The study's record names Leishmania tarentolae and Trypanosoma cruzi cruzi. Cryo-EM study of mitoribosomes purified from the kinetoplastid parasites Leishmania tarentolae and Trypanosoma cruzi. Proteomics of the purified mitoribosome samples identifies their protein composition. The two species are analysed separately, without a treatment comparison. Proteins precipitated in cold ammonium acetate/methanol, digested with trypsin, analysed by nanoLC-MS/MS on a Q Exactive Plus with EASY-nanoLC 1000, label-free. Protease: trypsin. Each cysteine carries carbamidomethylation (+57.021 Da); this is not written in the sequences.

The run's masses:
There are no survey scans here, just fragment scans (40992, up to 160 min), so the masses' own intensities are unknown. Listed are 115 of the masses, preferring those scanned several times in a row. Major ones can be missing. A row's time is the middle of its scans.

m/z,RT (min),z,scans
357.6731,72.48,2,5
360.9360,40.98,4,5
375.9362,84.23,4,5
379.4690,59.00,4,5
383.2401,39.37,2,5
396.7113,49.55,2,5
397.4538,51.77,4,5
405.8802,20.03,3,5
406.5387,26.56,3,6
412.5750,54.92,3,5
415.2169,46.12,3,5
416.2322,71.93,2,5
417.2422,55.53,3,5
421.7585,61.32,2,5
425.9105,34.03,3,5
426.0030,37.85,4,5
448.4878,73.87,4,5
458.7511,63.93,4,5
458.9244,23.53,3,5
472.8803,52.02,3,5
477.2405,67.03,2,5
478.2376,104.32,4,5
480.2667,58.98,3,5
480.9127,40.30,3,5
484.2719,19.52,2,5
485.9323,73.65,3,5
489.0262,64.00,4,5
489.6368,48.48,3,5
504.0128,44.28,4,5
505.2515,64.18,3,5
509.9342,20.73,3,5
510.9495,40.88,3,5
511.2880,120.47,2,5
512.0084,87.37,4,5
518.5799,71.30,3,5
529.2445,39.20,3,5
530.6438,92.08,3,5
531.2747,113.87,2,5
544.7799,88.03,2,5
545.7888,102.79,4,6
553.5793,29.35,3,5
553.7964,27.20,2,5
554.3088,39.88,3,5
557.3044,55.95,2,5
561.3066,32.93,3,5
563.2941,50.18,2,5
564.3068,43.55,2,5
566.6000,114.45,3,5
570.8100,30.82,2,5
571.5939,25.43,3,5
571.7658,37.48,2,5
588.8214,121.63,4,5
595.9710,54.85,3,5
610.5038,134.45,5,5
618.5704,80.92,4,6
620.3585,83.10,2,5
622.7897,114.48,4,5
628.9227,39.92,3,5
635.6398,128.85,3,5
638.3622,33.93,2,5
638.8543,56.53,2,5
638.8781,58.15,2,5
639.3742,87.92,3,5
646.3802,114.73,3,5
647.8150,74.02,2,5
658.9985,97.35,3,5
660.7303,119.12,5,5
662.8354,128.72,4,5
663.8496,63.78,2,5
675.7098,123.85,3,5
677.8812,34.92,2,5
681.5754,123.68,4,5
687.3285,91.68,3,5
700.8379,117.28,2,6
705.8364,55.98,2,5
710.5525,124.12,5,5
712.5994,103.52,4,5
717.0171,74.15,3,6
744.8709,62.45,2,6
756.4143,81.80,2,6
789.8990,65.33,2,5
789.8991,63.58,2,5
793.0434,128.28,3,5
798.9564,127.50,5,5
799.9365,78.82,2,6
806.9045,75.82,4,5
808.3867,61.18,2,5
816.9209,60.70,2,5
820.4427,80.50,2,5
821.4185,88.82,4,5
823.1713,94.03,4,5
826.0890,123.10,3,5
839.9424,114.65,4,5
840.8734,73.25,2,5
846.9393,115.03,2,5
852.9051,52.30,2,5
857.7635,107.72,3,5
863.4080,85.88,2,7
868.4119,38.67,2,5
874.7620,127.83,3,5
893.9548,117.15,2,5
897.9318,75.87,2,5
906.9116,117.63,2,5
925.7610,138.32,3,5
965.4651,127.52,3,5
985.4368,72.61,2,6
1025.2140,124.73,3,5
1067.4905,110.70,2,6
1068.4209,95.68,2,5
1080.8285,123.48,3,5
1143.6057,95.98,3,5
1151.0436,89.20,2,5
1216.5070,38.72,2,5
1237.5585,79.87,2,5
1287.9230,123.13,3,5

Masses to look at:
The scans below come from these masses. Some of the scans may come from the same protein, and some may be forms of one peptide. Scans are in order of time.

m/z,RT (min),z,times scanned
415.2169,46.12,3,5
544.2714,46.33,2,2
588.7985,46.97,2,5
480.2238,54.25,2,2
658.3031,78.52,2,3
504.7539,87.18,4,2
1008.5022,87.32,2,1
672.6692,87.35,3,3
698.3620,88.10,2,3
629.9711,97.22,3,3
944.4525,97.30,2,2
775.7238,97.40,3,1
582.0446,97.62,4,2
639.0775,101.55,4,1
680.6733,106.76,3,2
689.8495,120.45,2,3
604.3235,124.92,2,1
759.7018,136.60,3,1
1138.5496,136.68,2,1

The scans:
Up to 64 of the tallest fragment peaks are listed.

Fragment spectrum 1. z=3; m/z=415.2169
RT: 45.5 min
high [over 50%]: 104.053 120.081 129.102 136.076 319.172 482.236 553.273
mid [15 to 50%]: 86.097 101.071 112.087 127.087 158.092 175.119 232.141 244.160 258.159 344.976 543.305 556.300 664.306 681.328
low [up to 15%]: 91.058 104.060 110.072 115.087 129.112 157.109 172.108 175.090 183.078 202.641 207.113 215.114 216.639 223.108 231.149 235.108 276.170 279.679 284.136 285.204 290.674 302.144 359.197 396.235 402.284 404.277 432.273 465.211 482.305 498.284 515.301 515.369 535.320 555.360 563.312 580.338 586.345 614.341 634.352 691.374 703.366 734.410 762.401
Fragment matches: 175.12: y1, 232.14: y2, 319.17: y3, 482.24: y4, 553.27: y5, 681.33: y6, 285.20: b2, 432.27: b3, 216.64: b3 2+, 563.31: b4, 691.37: b5, 762.40: b6, 157.11: y1-H2O, 158.09: y1-NH3, 215.11: y2-NH3, 302.14: y3-NH3, 465.21: y4-NH3, 664.31: y6-NH3, 129.11: a1, 404.28: a3, 535.32: a4, 734.41: a6, 207.11: int AY-CO, 235.11: int AY, 276.17: int KF, 101.07: immonium Q, 104.05: immonium M, 112.09: immonium R-NH3, 120.08: immonium F, 136.08: immonium Y
Best hit: RKFMQAYSGR
Reliability: 0.99
Protein: Uncharacterized protein (LtaPh_0700700, A0A640K9E5)

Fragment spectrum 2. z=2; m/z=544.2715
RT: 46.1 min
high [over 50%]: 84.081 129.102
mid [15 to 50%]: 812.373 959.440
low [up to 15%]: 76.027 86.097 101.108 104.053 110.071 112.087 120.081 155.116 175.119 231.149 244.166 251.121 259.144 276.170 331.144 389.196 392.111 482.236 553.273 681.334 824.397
Against scan 1, this peptide measures about 156.10 Da lighter. Shared peaks include that scan's y1, y4, y5 and y6. Shifted by that mass: scan 1's b3 to 276.17 (b2 here).
Fragment matches: 175.12: y1, 482.24: y4, 553.27: y5, 681.33: y6, 812.37: y7, 959.44: y8, 276.17: b2, 259.14: b2-NH3, 389.20: b3-H2O, 101.11: a1, 331.14: int MQA, 84.08: immonium K-NH3, 104.05: immonium M, 112.09: immonium R-NH3, 120.08: immonium F
Best hit: KFMQAYSGR
Reliability: 0.99
Protein: Uncharacterized protein (LtaPh_0700700, A0A640K9E5)

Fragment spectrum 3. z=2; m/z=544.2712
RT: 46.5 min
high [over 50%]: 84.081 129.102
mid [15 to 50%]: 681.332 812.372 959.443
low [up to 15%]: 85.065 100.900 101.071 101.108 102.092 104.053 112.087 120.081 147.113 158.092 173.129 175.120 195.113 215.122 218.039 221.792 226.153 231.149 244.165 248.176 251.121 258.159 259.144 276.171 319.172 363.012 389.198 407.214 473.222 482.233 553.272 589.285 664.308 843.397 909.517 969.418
Same precursor as scan 2 and at about the same time. The peaks in common include that scan's b2, y1, y4, y5, y6, y7 and y8.
Fragment matches: 175.12: y1, 319.17: y3, 482.23: y4, 553.27: y5, 681.33: y6, 812.37: y7, 959.44: y8, 276.17: b2, 407.21: b3, 158.09: y1-NH3, 664.31: y6-NH3, 258.16: b2-H2O, 259.14: b2-NH3, 389.20: b3-H2O, 589.29: b5-NH3, 101.11: a1, 248.18: a2, 84.08: immonium K-NH3, 101.07: immonium Q, 104.05: immonium M, 112.09: immonium R-NH3, 120.08: immonium F
Best hit: KFMQAYSGR
Reliability: 0.99
Protein: Uncharacterized protein (LtaPh_0700700, A0A640K9E5)

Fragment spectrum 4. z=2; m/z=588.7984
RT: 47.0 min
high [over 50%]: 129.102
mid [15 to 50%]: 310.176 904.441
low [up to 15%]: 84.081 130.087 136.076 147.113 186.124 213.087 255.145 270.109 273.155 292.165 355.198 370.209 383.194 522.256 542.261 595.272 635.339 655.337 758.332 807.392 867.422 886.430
Fragment matches: 147.11: y1, 310.18: y2, 522.26: y4, 635.34: y5, 807.39: y7, 904.44: y8, 273.16: b3, 370.21: b4, 542.26: b6, 655.34: b7, 867.42: b9, 129.10: y1-H2O, 130.09: y1-NH3, 292.17: y2-H2O, 886.43: y8-H2O, 255.15: b3-H2O, 270.11: int PGD, 383.19: int PGDL, 595.27: int PGDLPD, 84.08: immonium K-NH3, 136.08: immonium Y
Best hit: SGKPGDLPDYK
Reliability: 0.99
Protein: Uncharacterized protein (LtaPh_0700700, A0A640K9E5)

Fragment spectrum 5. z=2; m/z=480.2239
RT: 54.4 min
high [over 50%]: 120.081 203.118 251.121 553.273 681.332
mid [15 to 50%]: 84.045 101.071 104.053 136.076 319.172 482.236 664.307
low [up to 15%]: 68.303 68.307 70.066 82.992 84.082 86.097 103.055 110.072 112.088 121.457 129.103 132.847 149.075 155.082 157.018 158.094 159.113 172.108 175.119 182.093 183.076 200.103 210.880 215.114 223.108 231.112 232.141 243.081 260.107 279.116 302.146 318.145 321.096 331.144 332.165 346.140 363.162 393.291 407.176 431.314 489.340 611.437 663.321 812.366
Compared with scan 3, this peptide measures about 128.09 Da lighter. The peaks in common include that scan's y1, y3, y4, y5, y6 and y7. Shifted by that mass: scan 3's b3 to 279.12 (b2 here).
Fragment matches: 175.12: y1, 232.14: y2, 319.17: y3, 482.24: y4, 553.27: y5, 681.33: y6, 812.37: y7, 279.12: b2, 407.18: b3, 158.09: y1-NH3, 215.11: y2-NH3, 302.15: y3-NH3, 663.32: y6-H2O, 664.31: y6-NH3, 332.17: y6-H2O 2+, 251.12: a2, 172.11: int QA-CO, 200.10: int QA, 260.11: int MQ, 331.14: int MQA, 84.05: immonium Q-NH3, 101.07: immonium Q, 104.05: immonium M, 112.09: immonium R-NH3, 120.08: immonium F, 136.08: immonium Y
Best hit: FMQAYSGR
Reliability: 0.99
Protein: Uncharacterized protein (LtaPh_0700700, A0A640K9E5)

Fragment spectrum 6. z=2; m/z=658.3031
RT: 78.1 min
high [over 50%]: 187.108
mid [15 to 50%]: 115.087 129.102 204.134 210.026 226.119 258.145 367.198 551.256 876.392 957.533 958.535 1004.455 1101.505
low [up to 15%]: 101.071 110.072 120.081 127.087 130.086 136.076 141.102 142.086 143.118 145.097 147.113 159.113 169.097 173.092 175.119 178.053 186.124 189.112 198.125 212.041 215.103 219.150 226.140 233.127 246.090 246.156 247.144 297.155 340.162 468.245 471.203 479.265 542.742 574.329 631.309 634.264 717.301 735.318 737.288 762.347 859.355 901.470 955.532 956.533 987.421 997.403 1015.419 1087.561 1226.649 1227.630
Fragment matches: 147.11: y1, 204.13: y2, 367.20: y3, 468.25: y4, 631.31: y5, 762.35: y6, 876.39: y7, 1004.46: y8, 1101.51: y9, 551.26: y9 2+, 215.10: b2, 129.10: y1-H2O, 130.09: y1-NH3, 186.12: y2-H2O, 987.42: y8-NH3, 542.74: y9-NH3 2+, 187.11: a2, 198.13: int PQ-CO, 226.12: int PQ, 246.09: int NM, 340.16: int PQN, 471.20: int PQNM, 634.26: int PQNMY, 735.32: int PQNMYT, 101.07: immonium Q, 136.08: immonium Y
Best hit: DVPQNMYTYGK
Reliability: 0.99
Protein: Uncharacterized protein (LtaPh_0700700, A0A640K9E5)

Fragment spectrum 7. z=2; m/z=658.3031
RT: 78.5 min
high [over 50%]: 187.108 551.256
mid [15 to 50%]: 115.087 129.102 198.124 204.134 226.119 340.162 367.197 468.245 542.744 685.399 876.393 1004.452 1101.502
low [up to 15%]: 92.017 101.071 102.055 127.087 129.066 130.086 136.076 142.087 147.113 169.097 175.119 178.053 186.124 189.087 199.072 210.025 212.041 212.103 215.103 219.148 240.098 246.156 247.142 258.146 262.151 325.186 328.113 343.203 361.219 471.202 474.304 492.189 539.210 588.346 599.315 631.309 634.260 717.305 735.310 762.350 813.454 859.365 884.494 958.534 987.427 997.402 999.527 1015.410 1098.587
The same precursor as scan 6 and at about the same time. Shared peaks include scan 6's y3, y4, y5, y6, y7, y8, y9 and y9 2+.
Fragment matches: 147.11: y1, 204.13: y2, 367.20: y3, 468.25: y4, 631.31: y5, 762.35: y6, 876.39: y7, 1004.45: y8, 1101.50: y9, 551.26: y9 2+, 215.10: b2, 129.10: y1-H2O, 130.09: y1-NH3, 186.12: y2-H2O, 859.37: y7-NH3, 987.43: y8-NH3, 542.74: y9-NH3 2+, 187.11: a2, 198.12: int PQ-CO, 226.12: int PQ, 325.19: int VPQ, 340.16: int PQN, 471.20: int PQNM, 735.31: int PQNMYT, 101.07: immonium Q, 136.08: immonium Y
Best hit: DVPQNMYTYGK
Reliability: 0.99
Protein: Uncharacterized protein (LtaPh_0700700, A0A640K9E5)

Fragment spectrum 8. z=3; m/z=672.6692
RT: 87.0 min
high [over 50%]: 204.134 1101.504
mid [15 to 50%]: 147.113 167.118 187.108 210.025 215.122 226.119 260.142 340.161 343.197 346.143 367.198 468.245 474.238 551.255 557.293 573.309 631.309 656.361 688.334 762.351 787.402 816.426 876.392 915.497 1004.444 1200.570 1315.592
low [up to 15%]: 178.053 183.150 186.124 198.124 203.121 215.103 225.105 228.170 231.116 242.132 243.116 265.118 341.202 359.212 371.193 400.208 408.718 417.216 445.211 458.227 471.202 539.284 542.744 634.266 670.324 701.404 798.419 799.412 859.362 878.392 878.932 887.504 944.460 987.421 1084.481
Against scan 6, this peptide measures about 700.39 Da heavier. Recurring here: scan 6's y3, y4, y5, y6, y7, y8, y9 and y9 2+. Shifted by that mass: that scan's b2 to 915.50 (b8 here).
Fragment matches: 147.11: y1, 204.13: y2, 367.20: y3, 468.25: y4, 631.31: y5, 762.35: y6, 876.39: y7, 1004.44: y8, 1101.50: y9, 551.26: y9 2+, 1200.57: y10, 1315.59: y11, 878.93: y15 2+, 944.46: y16 2+, 260.14: b2, 359.21: b3, 474.24: b4, 573.31: b5, 701.40: b6, 816.43: b7, 408.72: b7 2+, 915.50: b8, 186.12: y2-H2O, 187.11: y2-NH3, 859.36: y7-NH3, 987.42: y8-NH3, 1084.48: y9-NH3, 542.74: y9-NH3 2+, 242.13: b2-H2O, 243.12: b2-NH3, 341.20: b3-H2O, 798.42: b7-H2O, 400.21: b7-NH3 2+, 887.50: a8, 198.12: int PQ-CO, 203.12: int MV-CO, 215.10: int VD, 226.12: int PQ, 228.17: int VK, 231.12: int MV, 265.12: int YT, 340.16: int PQN, 343.20: int DVK, 346.14: int MVD, 445.21: int MVDV, 458.23: int DVKD, 471.20: int PQNM, 634.27: int PQNMY
Best hit: KMVDVKDVPQNMYTYGK
Reliability: 0.99
Protein: Uncharacterized protein (LtaPh_0700700, A0A640K9E5)

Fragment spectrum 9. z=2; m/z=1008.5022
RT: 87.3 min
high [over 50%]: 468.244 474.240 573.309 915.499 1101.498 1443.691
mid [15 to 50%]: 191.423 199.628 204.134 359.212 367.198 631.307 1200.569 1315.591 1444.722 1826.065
Same neutral mass as scan 8, in a different charge state and at about the same time. Shared peaks include scan 8's b8, y2, y3, y4, y5, y9, y10 and y11.
Fragment matches: 204.13: y2, 367.20: y3, 468.24: y4, 631.31: y5, 1101.50: y9, 1200.57: y10, 1315.59: y11, 1443.69: y12, 359.21: b3, 474.24: b4, 573.31: b5, 915.50: b8
Best hit: KMVDVKDVPQNMYTYGK
Reliability: 0.99
Protein: Uncharacterized protein (LtaPh_0700700, A0A640K9E5)

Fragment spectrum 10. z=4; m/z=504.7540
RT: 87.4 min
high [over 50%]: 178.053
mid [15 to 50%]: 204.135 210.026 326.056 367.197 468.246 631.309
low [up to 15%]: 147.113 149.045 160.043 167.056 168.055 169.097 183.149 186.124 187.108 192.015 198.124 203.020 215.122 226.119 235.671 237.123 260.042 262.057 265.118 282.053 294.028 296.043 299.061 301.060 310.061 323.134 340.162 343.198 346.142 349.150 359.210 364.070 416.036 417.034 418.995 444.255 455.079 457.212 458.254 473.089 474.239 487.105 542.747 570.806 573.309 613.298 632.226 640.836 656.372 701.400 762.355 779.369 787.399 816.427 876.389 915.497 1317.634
Same neutral mass as scan 8, in a different charge state and at about the same time. Recurring here: scan 8's b8, y1, y2, y3, y4, y5, y6 and y7.
Fragment matches: 147.11: y1, 204.14: y2, 367.20: y3, 468.25: y4, 631.31: y5, 762.36: y6, 876.39: y7, 359.21: b3, 474.24: b4, 573.31: b5, 701.40: b6, 816.43: b7, 915.50: b8, 458.25: b8 2+, 570.81: b10 2+, 186.12: y2-H2O, 187.11: y2-NH3, 613.30: y5-H2O, 542.75: y9-NH3 2+, 457.21: b4-NH3, 340.16: int PQN, 343.20: int DVK, 346.14: int MVD
Best hit: KMVDVKDVPQNMYTYGK
Reliability: 0.99
Protein: Uncharacterized protein (LtaPh_0700700, A0A640K9E5)

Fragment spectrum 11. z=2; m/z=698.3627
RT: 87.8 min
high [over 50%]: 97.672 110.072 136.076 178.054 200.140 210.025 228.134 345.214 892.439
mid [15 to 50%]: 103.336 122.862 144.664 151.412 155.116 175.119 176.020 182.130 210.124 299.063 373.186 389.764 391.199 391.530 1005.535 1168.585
Fragment matches: 345.21: y3, 892.44: y8, 1005.54: y9, 1168.59: y10, 228.13: b2, 391.20: b3, 210.12: b2-H2O, 373.19: b3-H2O, 200.14: a2, 136.08: immonium Y
Best hit: QVYLPYDTAPTK
Reliability: 0.90
Protein: Uncharacterized protein (LtaPh_0700700, A0A640K9E5)

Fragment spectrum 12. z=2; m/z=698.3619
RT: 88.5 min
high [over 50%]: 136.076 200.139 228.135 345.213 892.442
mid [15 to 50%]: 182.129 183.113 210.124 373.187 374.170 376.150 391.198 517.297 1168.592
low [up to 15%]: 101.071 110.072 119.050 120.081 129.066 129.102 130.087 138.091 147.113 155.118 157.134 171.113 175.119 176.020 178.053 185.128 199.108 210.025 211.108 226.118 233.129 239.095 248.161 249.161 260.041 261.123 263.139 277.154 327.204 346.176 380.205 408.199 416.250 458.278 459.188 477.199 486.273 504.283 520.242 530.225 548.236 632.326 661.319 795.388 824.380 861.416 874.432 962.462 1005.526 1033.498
Same precursor as scan 11. Shared peaks include scan 11's b2, b3, y3, y8, y9 and y10.
Fragment matches: 147.11: y1, 248.16: y2, 345.21: y3, 416.25: y4, 517.30: y5, 632.33: y6, 795.39: y7, 892.44: y8, 1005.53: y9, 1168.59: y10, 228.14: b2, 391.20: b3, 504.28: b4, 129.10: y1-H2O, 130.09: y1-NH3, 327.20: y3-H2O, 874.43: y8-H2O, 210.12: b2-H2O, 211.11: b2-NH3, 373.19: b3-H2O, 374.17: b3-NH3, 486.27: b4-H2O, 861.42: b7-H2O, 962.46: b8-H2O, 1033.50: b9-H2O, 101.07: a1, 200.14: a2, 171.11: int PT-CO, 199.11: int PT, 233.13: int PY-CO, 249.16: int YL-CO, 261.12: int PY, 263.14: int VY, 277.15: int YL, 376.15: int PYD, 477.20: int PYDT, 548.24: int PYDTA, 136.08: immonium Y
Best hit: QVYLPYDTAPTK
Reliability: 0.99
Protein: Uncharacterized protein (LtaPh_0700700, A0A640K9E5)

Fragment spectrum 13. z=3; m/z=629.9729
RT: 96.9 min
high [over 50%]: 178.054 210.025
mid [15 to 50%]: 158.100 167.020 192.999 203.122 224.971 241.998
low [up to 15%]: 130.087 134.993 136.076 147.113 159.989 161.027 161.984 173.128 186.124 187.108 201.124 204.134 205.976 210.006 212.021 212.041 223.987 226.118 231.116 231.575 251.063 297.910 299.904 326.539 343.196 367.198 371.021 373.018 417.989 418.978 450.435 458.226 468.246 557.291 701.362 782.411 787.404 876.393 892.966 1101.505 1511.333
Relative to scan 8, the neutral mass is about 128.09 Da lighter. Recurring here: scan 8's y1, y2, y3, y4, y7 and y9. Shifted by that mass: that scan's b3 to 231.12 (b2 here), b8 to 787.40 (b7 here).
Fragment matches: 147.11: y1, 204.13: y2, 367.20: y3, 468.25: y4, 876.39: y7, 1101.51: y9, 231.12: b2, 787.40: b7, 130.09: y1-NH3, 186.12: y2-H2O, 187.11: y2-NH3, 203.12: a2, 343.20: int DVK, 458.23: int DVKD, 136.08: immonium Y
Best hit: MVDVKDVPQNMYTYGK
Reliability: 0.90
Protein: Uncharacterized protein (LtaPh_0700700, A0A640K9E5)

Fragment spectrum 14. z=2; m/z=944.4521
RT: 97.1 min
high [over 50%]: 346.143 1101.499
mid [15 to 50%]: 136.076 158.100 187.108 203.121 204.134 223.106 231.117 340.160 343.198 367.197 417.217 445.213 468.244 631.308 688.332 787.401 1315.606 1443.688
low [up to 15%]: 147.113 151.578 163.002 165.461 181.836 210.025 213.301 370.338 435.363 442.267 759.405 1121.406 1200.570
Same neutral mass as scan 13, in a different charge state and at about the same time. The peaks in common include scan 13's b2, b7, y1, y2, y3, y4 and y9.
Fragment matches: 147.11: y1, 204.13: y2, 367.20: y3, 468.24: y4, 631.31: y5, 1101.50: y9, 1200.57: y10, 1315.61: y11, 1443.69: y12, 231.12: b2, 346.14: b3, 445.21: b4, 688.33: b6, 787.40: b7, 187.11: y2-NH3, 203.12: a2, 417.22: a4, 759.41: a7, 340.16: int PQN, 343.20: int DVK, 442.27: int VDVK, 136.08: immonium Y
Best hit: MVDVKDVPQNMYTYGK
Reliability: 0.99
Protein: Uncharacterized protein (LtaPh_0700700, A0A640K9E5)

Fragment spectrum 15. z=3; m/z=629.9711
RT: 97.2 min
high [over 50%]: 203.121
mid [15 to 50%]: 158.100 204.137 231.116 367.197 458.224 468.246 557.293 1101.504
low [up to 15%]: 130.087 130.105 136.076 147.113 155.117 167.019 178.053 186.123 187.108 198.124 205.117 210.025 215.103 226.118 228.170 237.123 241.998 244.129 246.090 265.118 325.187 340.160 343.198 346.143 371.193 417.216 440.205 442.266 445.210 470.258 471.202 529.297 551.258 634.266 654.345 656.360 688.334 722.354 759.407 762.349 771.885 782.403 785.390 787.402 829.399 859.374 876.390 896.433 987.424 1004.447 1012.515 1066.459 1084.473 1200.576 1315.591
Same neutral mass as scan 14, at another charge and at about the same time. Recurring here: that scan's b7, y1, y2, y3, y4, y9, y10 and y11.
Fragment matches: 147.11: y1, 204.14: y2, 367.20: y3, 468.25: y4, 762.35: y6, 876.39: y7, 1004.45: y8, 1101.50: y9, 551.26: y9 2+, 1200.58: y10, 1315.59: y11, 722.35: y12 2+, 771.89: y13 2+, 829.40: y14 2+, 231.12: b2, 346.14: b3, 445.21: b4, 688.33: b6, 787.40: b7, 1012.52: b9, 130.09: y1-NH3, 186.12: y2-H2O, 187.11: y2-NH3, 859.37: y7-NH3, 987.42: y8-NH3, 1084.47: y9-NH3, 203.12: a2, 417.22: a4, 759.41: a7, 198.12: int PQ-CO, 215.10: int VD, 226.12: int PQ, 228.17: int VK, 237.12: int YT-CO, 244.13: int KD, 246.09: int NM, 265.12: int YT, 325.19: int VPQ, 340.16: int PQN, 343.20: int DVK, 442.27: int VDVK, 458.22: int DVKD, 471.20: int PQNM, 634.27: int PQNMY, 136.08: immonium Y
Best hit: MVDVKDVPQNMYTYGK
Reliability: 0.99
Protein: Uncharacterized protein (LtaPh_0700700, A0A640K9E5)

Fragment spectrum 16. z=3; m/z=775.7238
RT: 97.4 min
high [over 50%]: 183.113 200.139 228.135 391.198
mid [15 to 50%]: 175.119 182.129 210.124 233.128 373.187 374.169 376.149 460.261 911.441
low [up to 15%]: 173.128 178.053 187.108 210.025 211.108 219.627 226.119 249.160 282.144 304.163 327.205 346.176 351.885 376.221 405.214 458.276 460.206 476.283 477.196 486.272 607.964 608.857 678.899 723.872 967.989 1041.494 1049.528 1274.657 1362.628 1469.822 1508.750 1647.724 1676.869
Compared with scan 11, this peptide measures about 929.44 Da heavier. Recurring here: scan 11's b2 and b3. Moved by the same mass: that scan's y3 to 1274.66 (y10 here).
Fragment matches: 175.12: y1, 304.16: y2, 460.26: y3, 1274.66: y10, 723.87: y12 2+, 911.44: y15 2+, 967.99: y16 2+, 1049.53: y17 2+, 228.14: b2, 391.20: b3, 1508.75: b13, 210.12: b2-H2O, 211.11: b2-NH3, 373.19: b3-H2O, 374.17: b3-NH3, 486.27: b4-H2O, 200.14: a2, 327.21: int PTK, 376.15: int PYD, 376.22: int VYL, 477.20: int PYDT
Best hit: QVYLPYDTAPTKMELDRER
Reliability: 0.99
Protein: Uncharacterized protein (LtaPh_0700700, A0A640K9E5)

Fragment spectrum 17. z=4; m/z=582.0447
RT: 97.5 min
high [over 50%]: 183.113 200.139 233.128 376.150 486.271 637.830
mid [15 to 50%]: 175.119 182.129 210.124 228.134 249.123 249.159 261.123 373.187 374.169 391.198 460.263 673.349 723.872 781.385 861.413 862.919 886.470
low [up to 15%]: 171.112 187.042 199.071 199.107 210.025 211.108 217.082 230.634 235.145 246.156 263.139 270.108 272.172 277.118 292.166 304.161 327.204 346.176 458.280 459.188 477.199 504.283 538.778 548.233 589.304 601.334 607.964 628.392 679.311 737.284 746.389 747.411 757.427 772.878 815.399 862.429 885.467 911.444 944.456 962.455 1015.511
The same neutral mass as scan 16, in a different charge state and at about the same time. Recurring here: scan 16's b2, b3, y1, y2, y3, y12 2+ and y15 2+.
Fragment matches: 175.12: y1, 304.16: y2, 460.26: y3, 230.63: y3 2+, 538.78: y8 2+, 589.30: y9 2+, 637.83: y10 2+, 673.35: y11 2+, 723.87: y12 2+, 781.39: y13 2+, 862.92: y14 2+, 911.44: y15 2+, 607.96: y15 3+, 228.13: b2, 391.20: b3, 504.28: b4, 601.33: b5, 772.88: y13-NH3 2+, 210.12: b2-H2O, 211.11: b2-NH3, 373.19: b3-H2O, 374.17: b3-NH3, 486.27: b4-H2O, 746.39: b6-H2O, 861.41: b7-H2O, 962.46: b8-H2O, 200.14: a2, 171.11: int PT-CO, 199.07: int DT-H2O, 199.11: int PT, 217.08: int DT, 233.13: int PY-CO, 235.15: int VY-CO, 261.12: int PY, 263.14: int VY, 327.20: int PTK, 376.15: int PYD, 477.20: int PYDT, 548.23: int PYDTA
Best hit: QVYLPYDTAPTKMELDRER
Reliability: 0.99
Protein: Uncharacterized protein (LtaPh_0700700, A0A640K9E5)

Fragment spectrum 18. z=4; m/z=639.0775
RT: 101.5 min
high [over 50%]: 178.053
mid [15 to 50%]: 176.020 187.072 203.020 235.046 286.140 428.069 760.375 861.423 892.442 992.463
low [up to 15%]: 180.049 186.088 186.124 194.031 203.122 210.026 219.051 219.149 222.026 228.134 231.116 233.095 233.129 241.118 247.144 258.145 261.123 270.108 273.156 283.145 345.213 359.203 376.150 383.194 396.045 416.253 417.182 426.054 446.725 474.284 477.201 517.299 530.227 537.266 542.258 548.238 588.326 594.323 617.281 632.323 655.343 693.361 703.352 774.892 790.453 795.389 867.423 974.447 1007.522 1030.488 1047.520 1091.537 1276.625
Relative to scan 12, the neutral mass is about 1157.57 Da heavier. Shared peaks include scan 12's y3, y4, y5, y6, y7 and y8.
Fragment matches: 345.21: y3, 416.25: y4, 517.30: y5, 632.32: y6, 795.39: y7, 892.44: y8, 446.73: y8 2+, 273.16: b3, 542.26: b6, 655.34: b7, 867.42: b9, 1030.49: b10, 693.36: b13 2+, 774.89: b14 2+
Best hit: SGKPGDLPDYKQVYLPYDTAPTK
Reliability: 0.99
Protein: Uncharacterized protein (LtaPh_0700700, A0A640K9E5)

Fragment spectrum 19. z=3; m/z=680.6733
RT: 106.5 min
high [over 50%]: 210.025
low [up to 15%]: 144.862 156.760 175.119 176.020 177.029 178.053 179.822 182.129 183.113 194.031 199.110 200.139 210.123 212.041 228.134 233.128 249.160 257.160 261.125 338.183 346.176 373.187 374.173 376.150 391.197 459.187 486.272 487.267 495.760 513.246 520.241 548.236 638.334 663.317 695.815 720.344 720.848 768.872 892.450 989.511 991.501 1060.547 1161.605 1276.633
Against scan 16, the neutral mass is about 285.15 Da lighter. The peaks in common include that scan's b2, b3 and y1. Moved by the same mass, divided by the ion's charge: that scan's y10 to 989.51 (y8 here), y15 2+ to 768.87 (y13 2+ here).
Fragment matches: 175.12: y1, 663.32: y5, 892.45: y7, 989.51: y8, 1060.55: y9, 1161.61: y10, 1276.63: y11, 720.34: y12 2+, 768.87: y13 2+, 228.13: b2, 391.20: b3, 210.12: b2-H2O, 373.19: b3-H2O, 374.17: b3-NH3, 486.27: b4-H2O, 200.14: a2, 376.15: int PYD, 548.24: int PYDTA, 720.85: y12 2+ isotope
Best hit: QVYLPYDTAPTKMELDR
Reliability: 0.99
Protein: Uncharacterized protein (LtaPh_0700700, A0A640K9E5)

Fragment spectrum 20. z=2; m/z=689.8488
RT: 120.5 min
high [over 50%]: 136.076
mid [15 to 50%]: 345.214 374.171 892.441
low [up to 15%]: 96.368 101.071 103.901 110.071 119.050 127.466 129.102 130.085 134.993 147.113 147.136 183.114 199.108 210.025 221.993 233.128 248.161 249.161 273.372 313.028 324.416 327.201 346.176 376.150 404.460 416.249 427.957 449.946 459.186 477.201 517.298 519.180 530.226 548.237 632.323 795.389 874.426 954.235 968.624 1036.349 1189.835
Relative to scan 12, this peptide measures about 17.03 Da lighter. The peaks in common include that scan's y1, y2, y3, y4, y5, y6, y7 and y8. Shifted by that mass: scan 12's b3 to 374.17.
Fragment matches: 147.11: y1, 248.16: y2, 345.21: y3, 416.25: y4, 517.30: y5, 632.32: y6, 795.39: y7, 892.44: y8, 374.17: b3, 129.10: y1-H2O, 130.09: y1-NH3, 327.20: y3-H2O, 874.43: y8-H2O, 183.11: a2, 346.18: a3, 199.11: int PT, 376.15: int PYD, 477.20: int PYDT, 548.24: int PYDTA, 101.07: immonium Q, 136.08: immonium Y
Best hit: [Gln->pyro-Glu]-QVYLPYDTAPTK
Reliability: 0.99
Protein: Uncharacterized protein (LtaPh_0700700, A0A640K9E5)

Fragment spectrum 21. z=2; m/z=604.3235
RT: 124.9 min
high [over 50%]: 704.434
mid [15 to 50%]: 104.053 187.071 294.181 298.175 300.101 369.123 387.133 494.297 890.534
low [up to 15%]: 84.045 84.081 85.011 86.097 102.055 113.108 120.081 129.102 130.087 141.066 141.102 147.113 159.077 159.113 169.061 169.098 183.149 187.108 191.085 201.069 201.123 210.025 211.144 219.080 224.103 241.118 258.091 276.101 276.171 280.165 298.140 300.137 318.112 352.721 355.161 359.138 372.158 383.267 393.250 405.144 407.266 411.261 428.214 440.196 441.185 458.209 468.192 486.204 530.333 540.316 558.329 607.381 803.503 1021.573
Fragment matches: 147.11: y1, 294.18: y2, 407.27: y3, 494.30: y4, 607.38: y5, 704.43: y6, 352.72: y6 2+, 803.50: y7, 890.53: y8, 1021.57: y9, 187.07: b2, 318.11: b3, 405.14: b4, 129.10: y1-H2O, 130.09: y1-NH3, 276.17: y2-H2O, 393.25: y7-H2O 2+, 169.06: b2-H2O, 300.10: b3-H2O, 387.13: b4-H2O, 486.20: b5-H2O, 102.06: a1, 159.08: a2, 159.11: int SV-CO, 169.10: int SV-H2O, 183.15: int PI-CO, 187.11: int SV, 191.09: int MS-CO, 201.07: int MS-H2O, 201.12: int IS, 211.14: int PI, 219.08: int MS, 258.09: int GMS-H2O, 276.10: int GMS, 280.17: int PIS-H2O, 298.18: int PIS, 411.26: int PISI, 558.33: int PISIF, 84.05: immonium E-H2O, 84.08: immonium K-NH3, 86.10: immonium L/I, 104.05: immonium M, 120.08: immonium F
Best hit: EGMSVPISIFK
Reliability: 0.99
Protein: Uncharacterized protein (LtaPh_0700700, A0A640K9E5)

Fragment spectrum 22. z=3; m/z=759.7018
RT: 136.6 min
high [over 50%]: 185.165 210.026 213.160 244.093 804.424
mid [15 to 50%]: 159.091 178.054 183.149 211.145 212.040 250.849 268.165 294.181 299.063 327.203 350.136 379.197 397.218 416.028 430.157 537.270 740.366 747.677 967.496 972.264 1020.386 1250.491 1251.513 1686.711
Fragment matches: 537.27: y4, 804.42: y7, 967.50: y8, 244.09: b2, 430.16: b4, 268.17: int IGP, 159.09: immonium W
Best hit: DQADPVIGPEWTYPGIFENK isolated at M+1
Reliability: 0.90
Protein: Uncharacterized protein (LtaPh_0700700, A0A640K9E5)

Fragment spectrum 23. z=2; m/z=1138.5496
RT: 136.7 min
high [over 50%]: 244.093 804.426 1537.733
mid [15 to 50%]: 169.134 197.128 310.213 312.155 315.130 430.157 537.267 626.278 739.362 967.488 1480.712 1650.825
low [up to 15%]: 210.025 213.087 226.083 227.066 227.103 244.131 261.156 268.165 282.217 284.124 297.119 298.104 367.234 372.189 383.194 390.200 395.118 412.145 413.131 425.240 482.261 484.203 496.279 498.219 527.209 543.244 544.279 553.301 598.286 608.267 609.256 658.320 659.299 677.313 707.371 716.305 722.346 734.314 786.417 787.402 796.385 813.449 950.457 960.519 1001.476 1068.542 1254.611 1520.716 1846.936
Fragment matches: 261.16: y2, 390.20: y3, 537.27: y4, 707.37: y6, 804.43: y7, 967.49: y8, 1068.54: y9, 1254.61: y10, 1480.71: y12, 1537.73: y13, 1650.83: y14, 1846.94: y16, 244.09: b2, 315.13: b3, 430.16: b4, 527.21: b5, 626.28: b6, 739.36: b7, 796.39: b8, 244.13: y2-NH3, 372.19: y3-H2O, 786.42: y7-H2O, 787.40: y7-NH3, 950.46: y8-NH3, 1520.72: y13-NH3, 226.08: b2-H2O, 227.07: b2-NH3, 297.12: b3-H2O, 298.10: b3-NH3, 412.15: b4-H2O, 413.13: b4-NH3, 608.27: b6-H2O, 609.26: b6-NH3, 598.29: a6, 169.13: int PV-CO, 197.13: int PV, 213.09: int DP, 227.10: int PE, 268.17: int IGP, 284.12: int ADP, 310.21: int PVI, 312.16: int DPV, 367.23: int PVIG, 383.19: int ADPV, 425.24: int DPVI, 544.28: int PGIFE, 658.32: int PGIFEN
Best hit: DQADPVIGPEWTYPGIFENK
Reliability: 0.99
Protein: Uncharacterized protein (LtaPh_0700700, A0A640K9E5)

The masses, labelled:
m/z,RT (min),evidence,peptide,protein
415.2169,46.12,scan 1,RKFMQAYSGR,Uncharacterized protein (A0A640K9E5)
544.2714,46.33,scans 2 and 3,KFMQAYSGR,Uncharacterized protein (A0A640K9E5)
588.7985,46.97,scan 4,SGKPGDLPDYK,Uncharacterized protein (A0A640K9E5)
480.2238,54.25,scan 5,FMQAYSGR,Uncharacterized protein (A0A640K9E5)
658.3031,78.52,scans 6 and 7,DVPQNMYTYGK,Uncharacterized protein (A0A640K9E5)
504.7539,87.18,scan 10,KMVDVKDVPQNMYTYGK,Uncharacterized protein (A0A640K9E5)
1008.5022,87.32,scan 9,KMVDVKDVPQNMYTYGK,Uncharacterized protein (A0A640K9E5)
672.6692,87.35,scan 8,KMVDVKDVPQNMYTYGK,Uncharacterized protein (A0A640K9E5)
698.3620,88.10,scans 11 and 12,QVYLPYDTAPTK,Uncharacterized protein (A0A640K9E5)
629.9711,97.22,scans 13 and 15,MVDVKDVPQNMYTYGK,Uncharacterized protein (A0A640K9E5)
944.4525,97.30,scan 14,MVDVKDVPQNMYTYGK,Uncharacterized protein (A0A640K9E5)
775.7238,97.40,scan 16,QVYLPYDTAPTKMELDRER,Uncharacterized protein (A0A640K9E5)
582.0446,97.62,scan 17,QVYLPYDTAPTKMELDRER,Uncharacterized protein (A0A640K9E5)
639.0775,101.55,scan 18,SGKPGDLPDYKQVYLPYDTAPTK,Uncharacterized protein (A0A640K9E5)
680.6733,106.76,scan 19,QVYLPYDTAPTKMELDR,Uncharacterized protein (A0A640K9E5)
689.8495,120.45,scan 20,[Gln->pyro-Glu]-QVYLPYDTAPTK,Uncharacterized protein (A0A640K9E5)
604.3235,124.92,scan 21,EGMSVPISIFK,Uncharacterized protein (A0A640K9E5)
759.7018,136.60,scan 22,DQADPVIGPEWTYPGIFENK isolated at M+1,Uncharacterized protein (A0A640K9E5)
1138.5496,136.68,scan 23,DQADPVIGPEWTYPGIFENK,Uncharacterized protein (A0A640K9E5)

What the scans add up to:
- Scans 1, 2, 3, 4, 5, 6, 7, 8, 9, 10, 11, 12, 13, 14, 15, 16, 17, 18, 19, 20, 21, 22 and 23: 13 peptides of Uncharacterized protein (LtaPh_0700700, A0A640K9E5). These scans cover residues 64-103 and 108-155 of its 235 residues.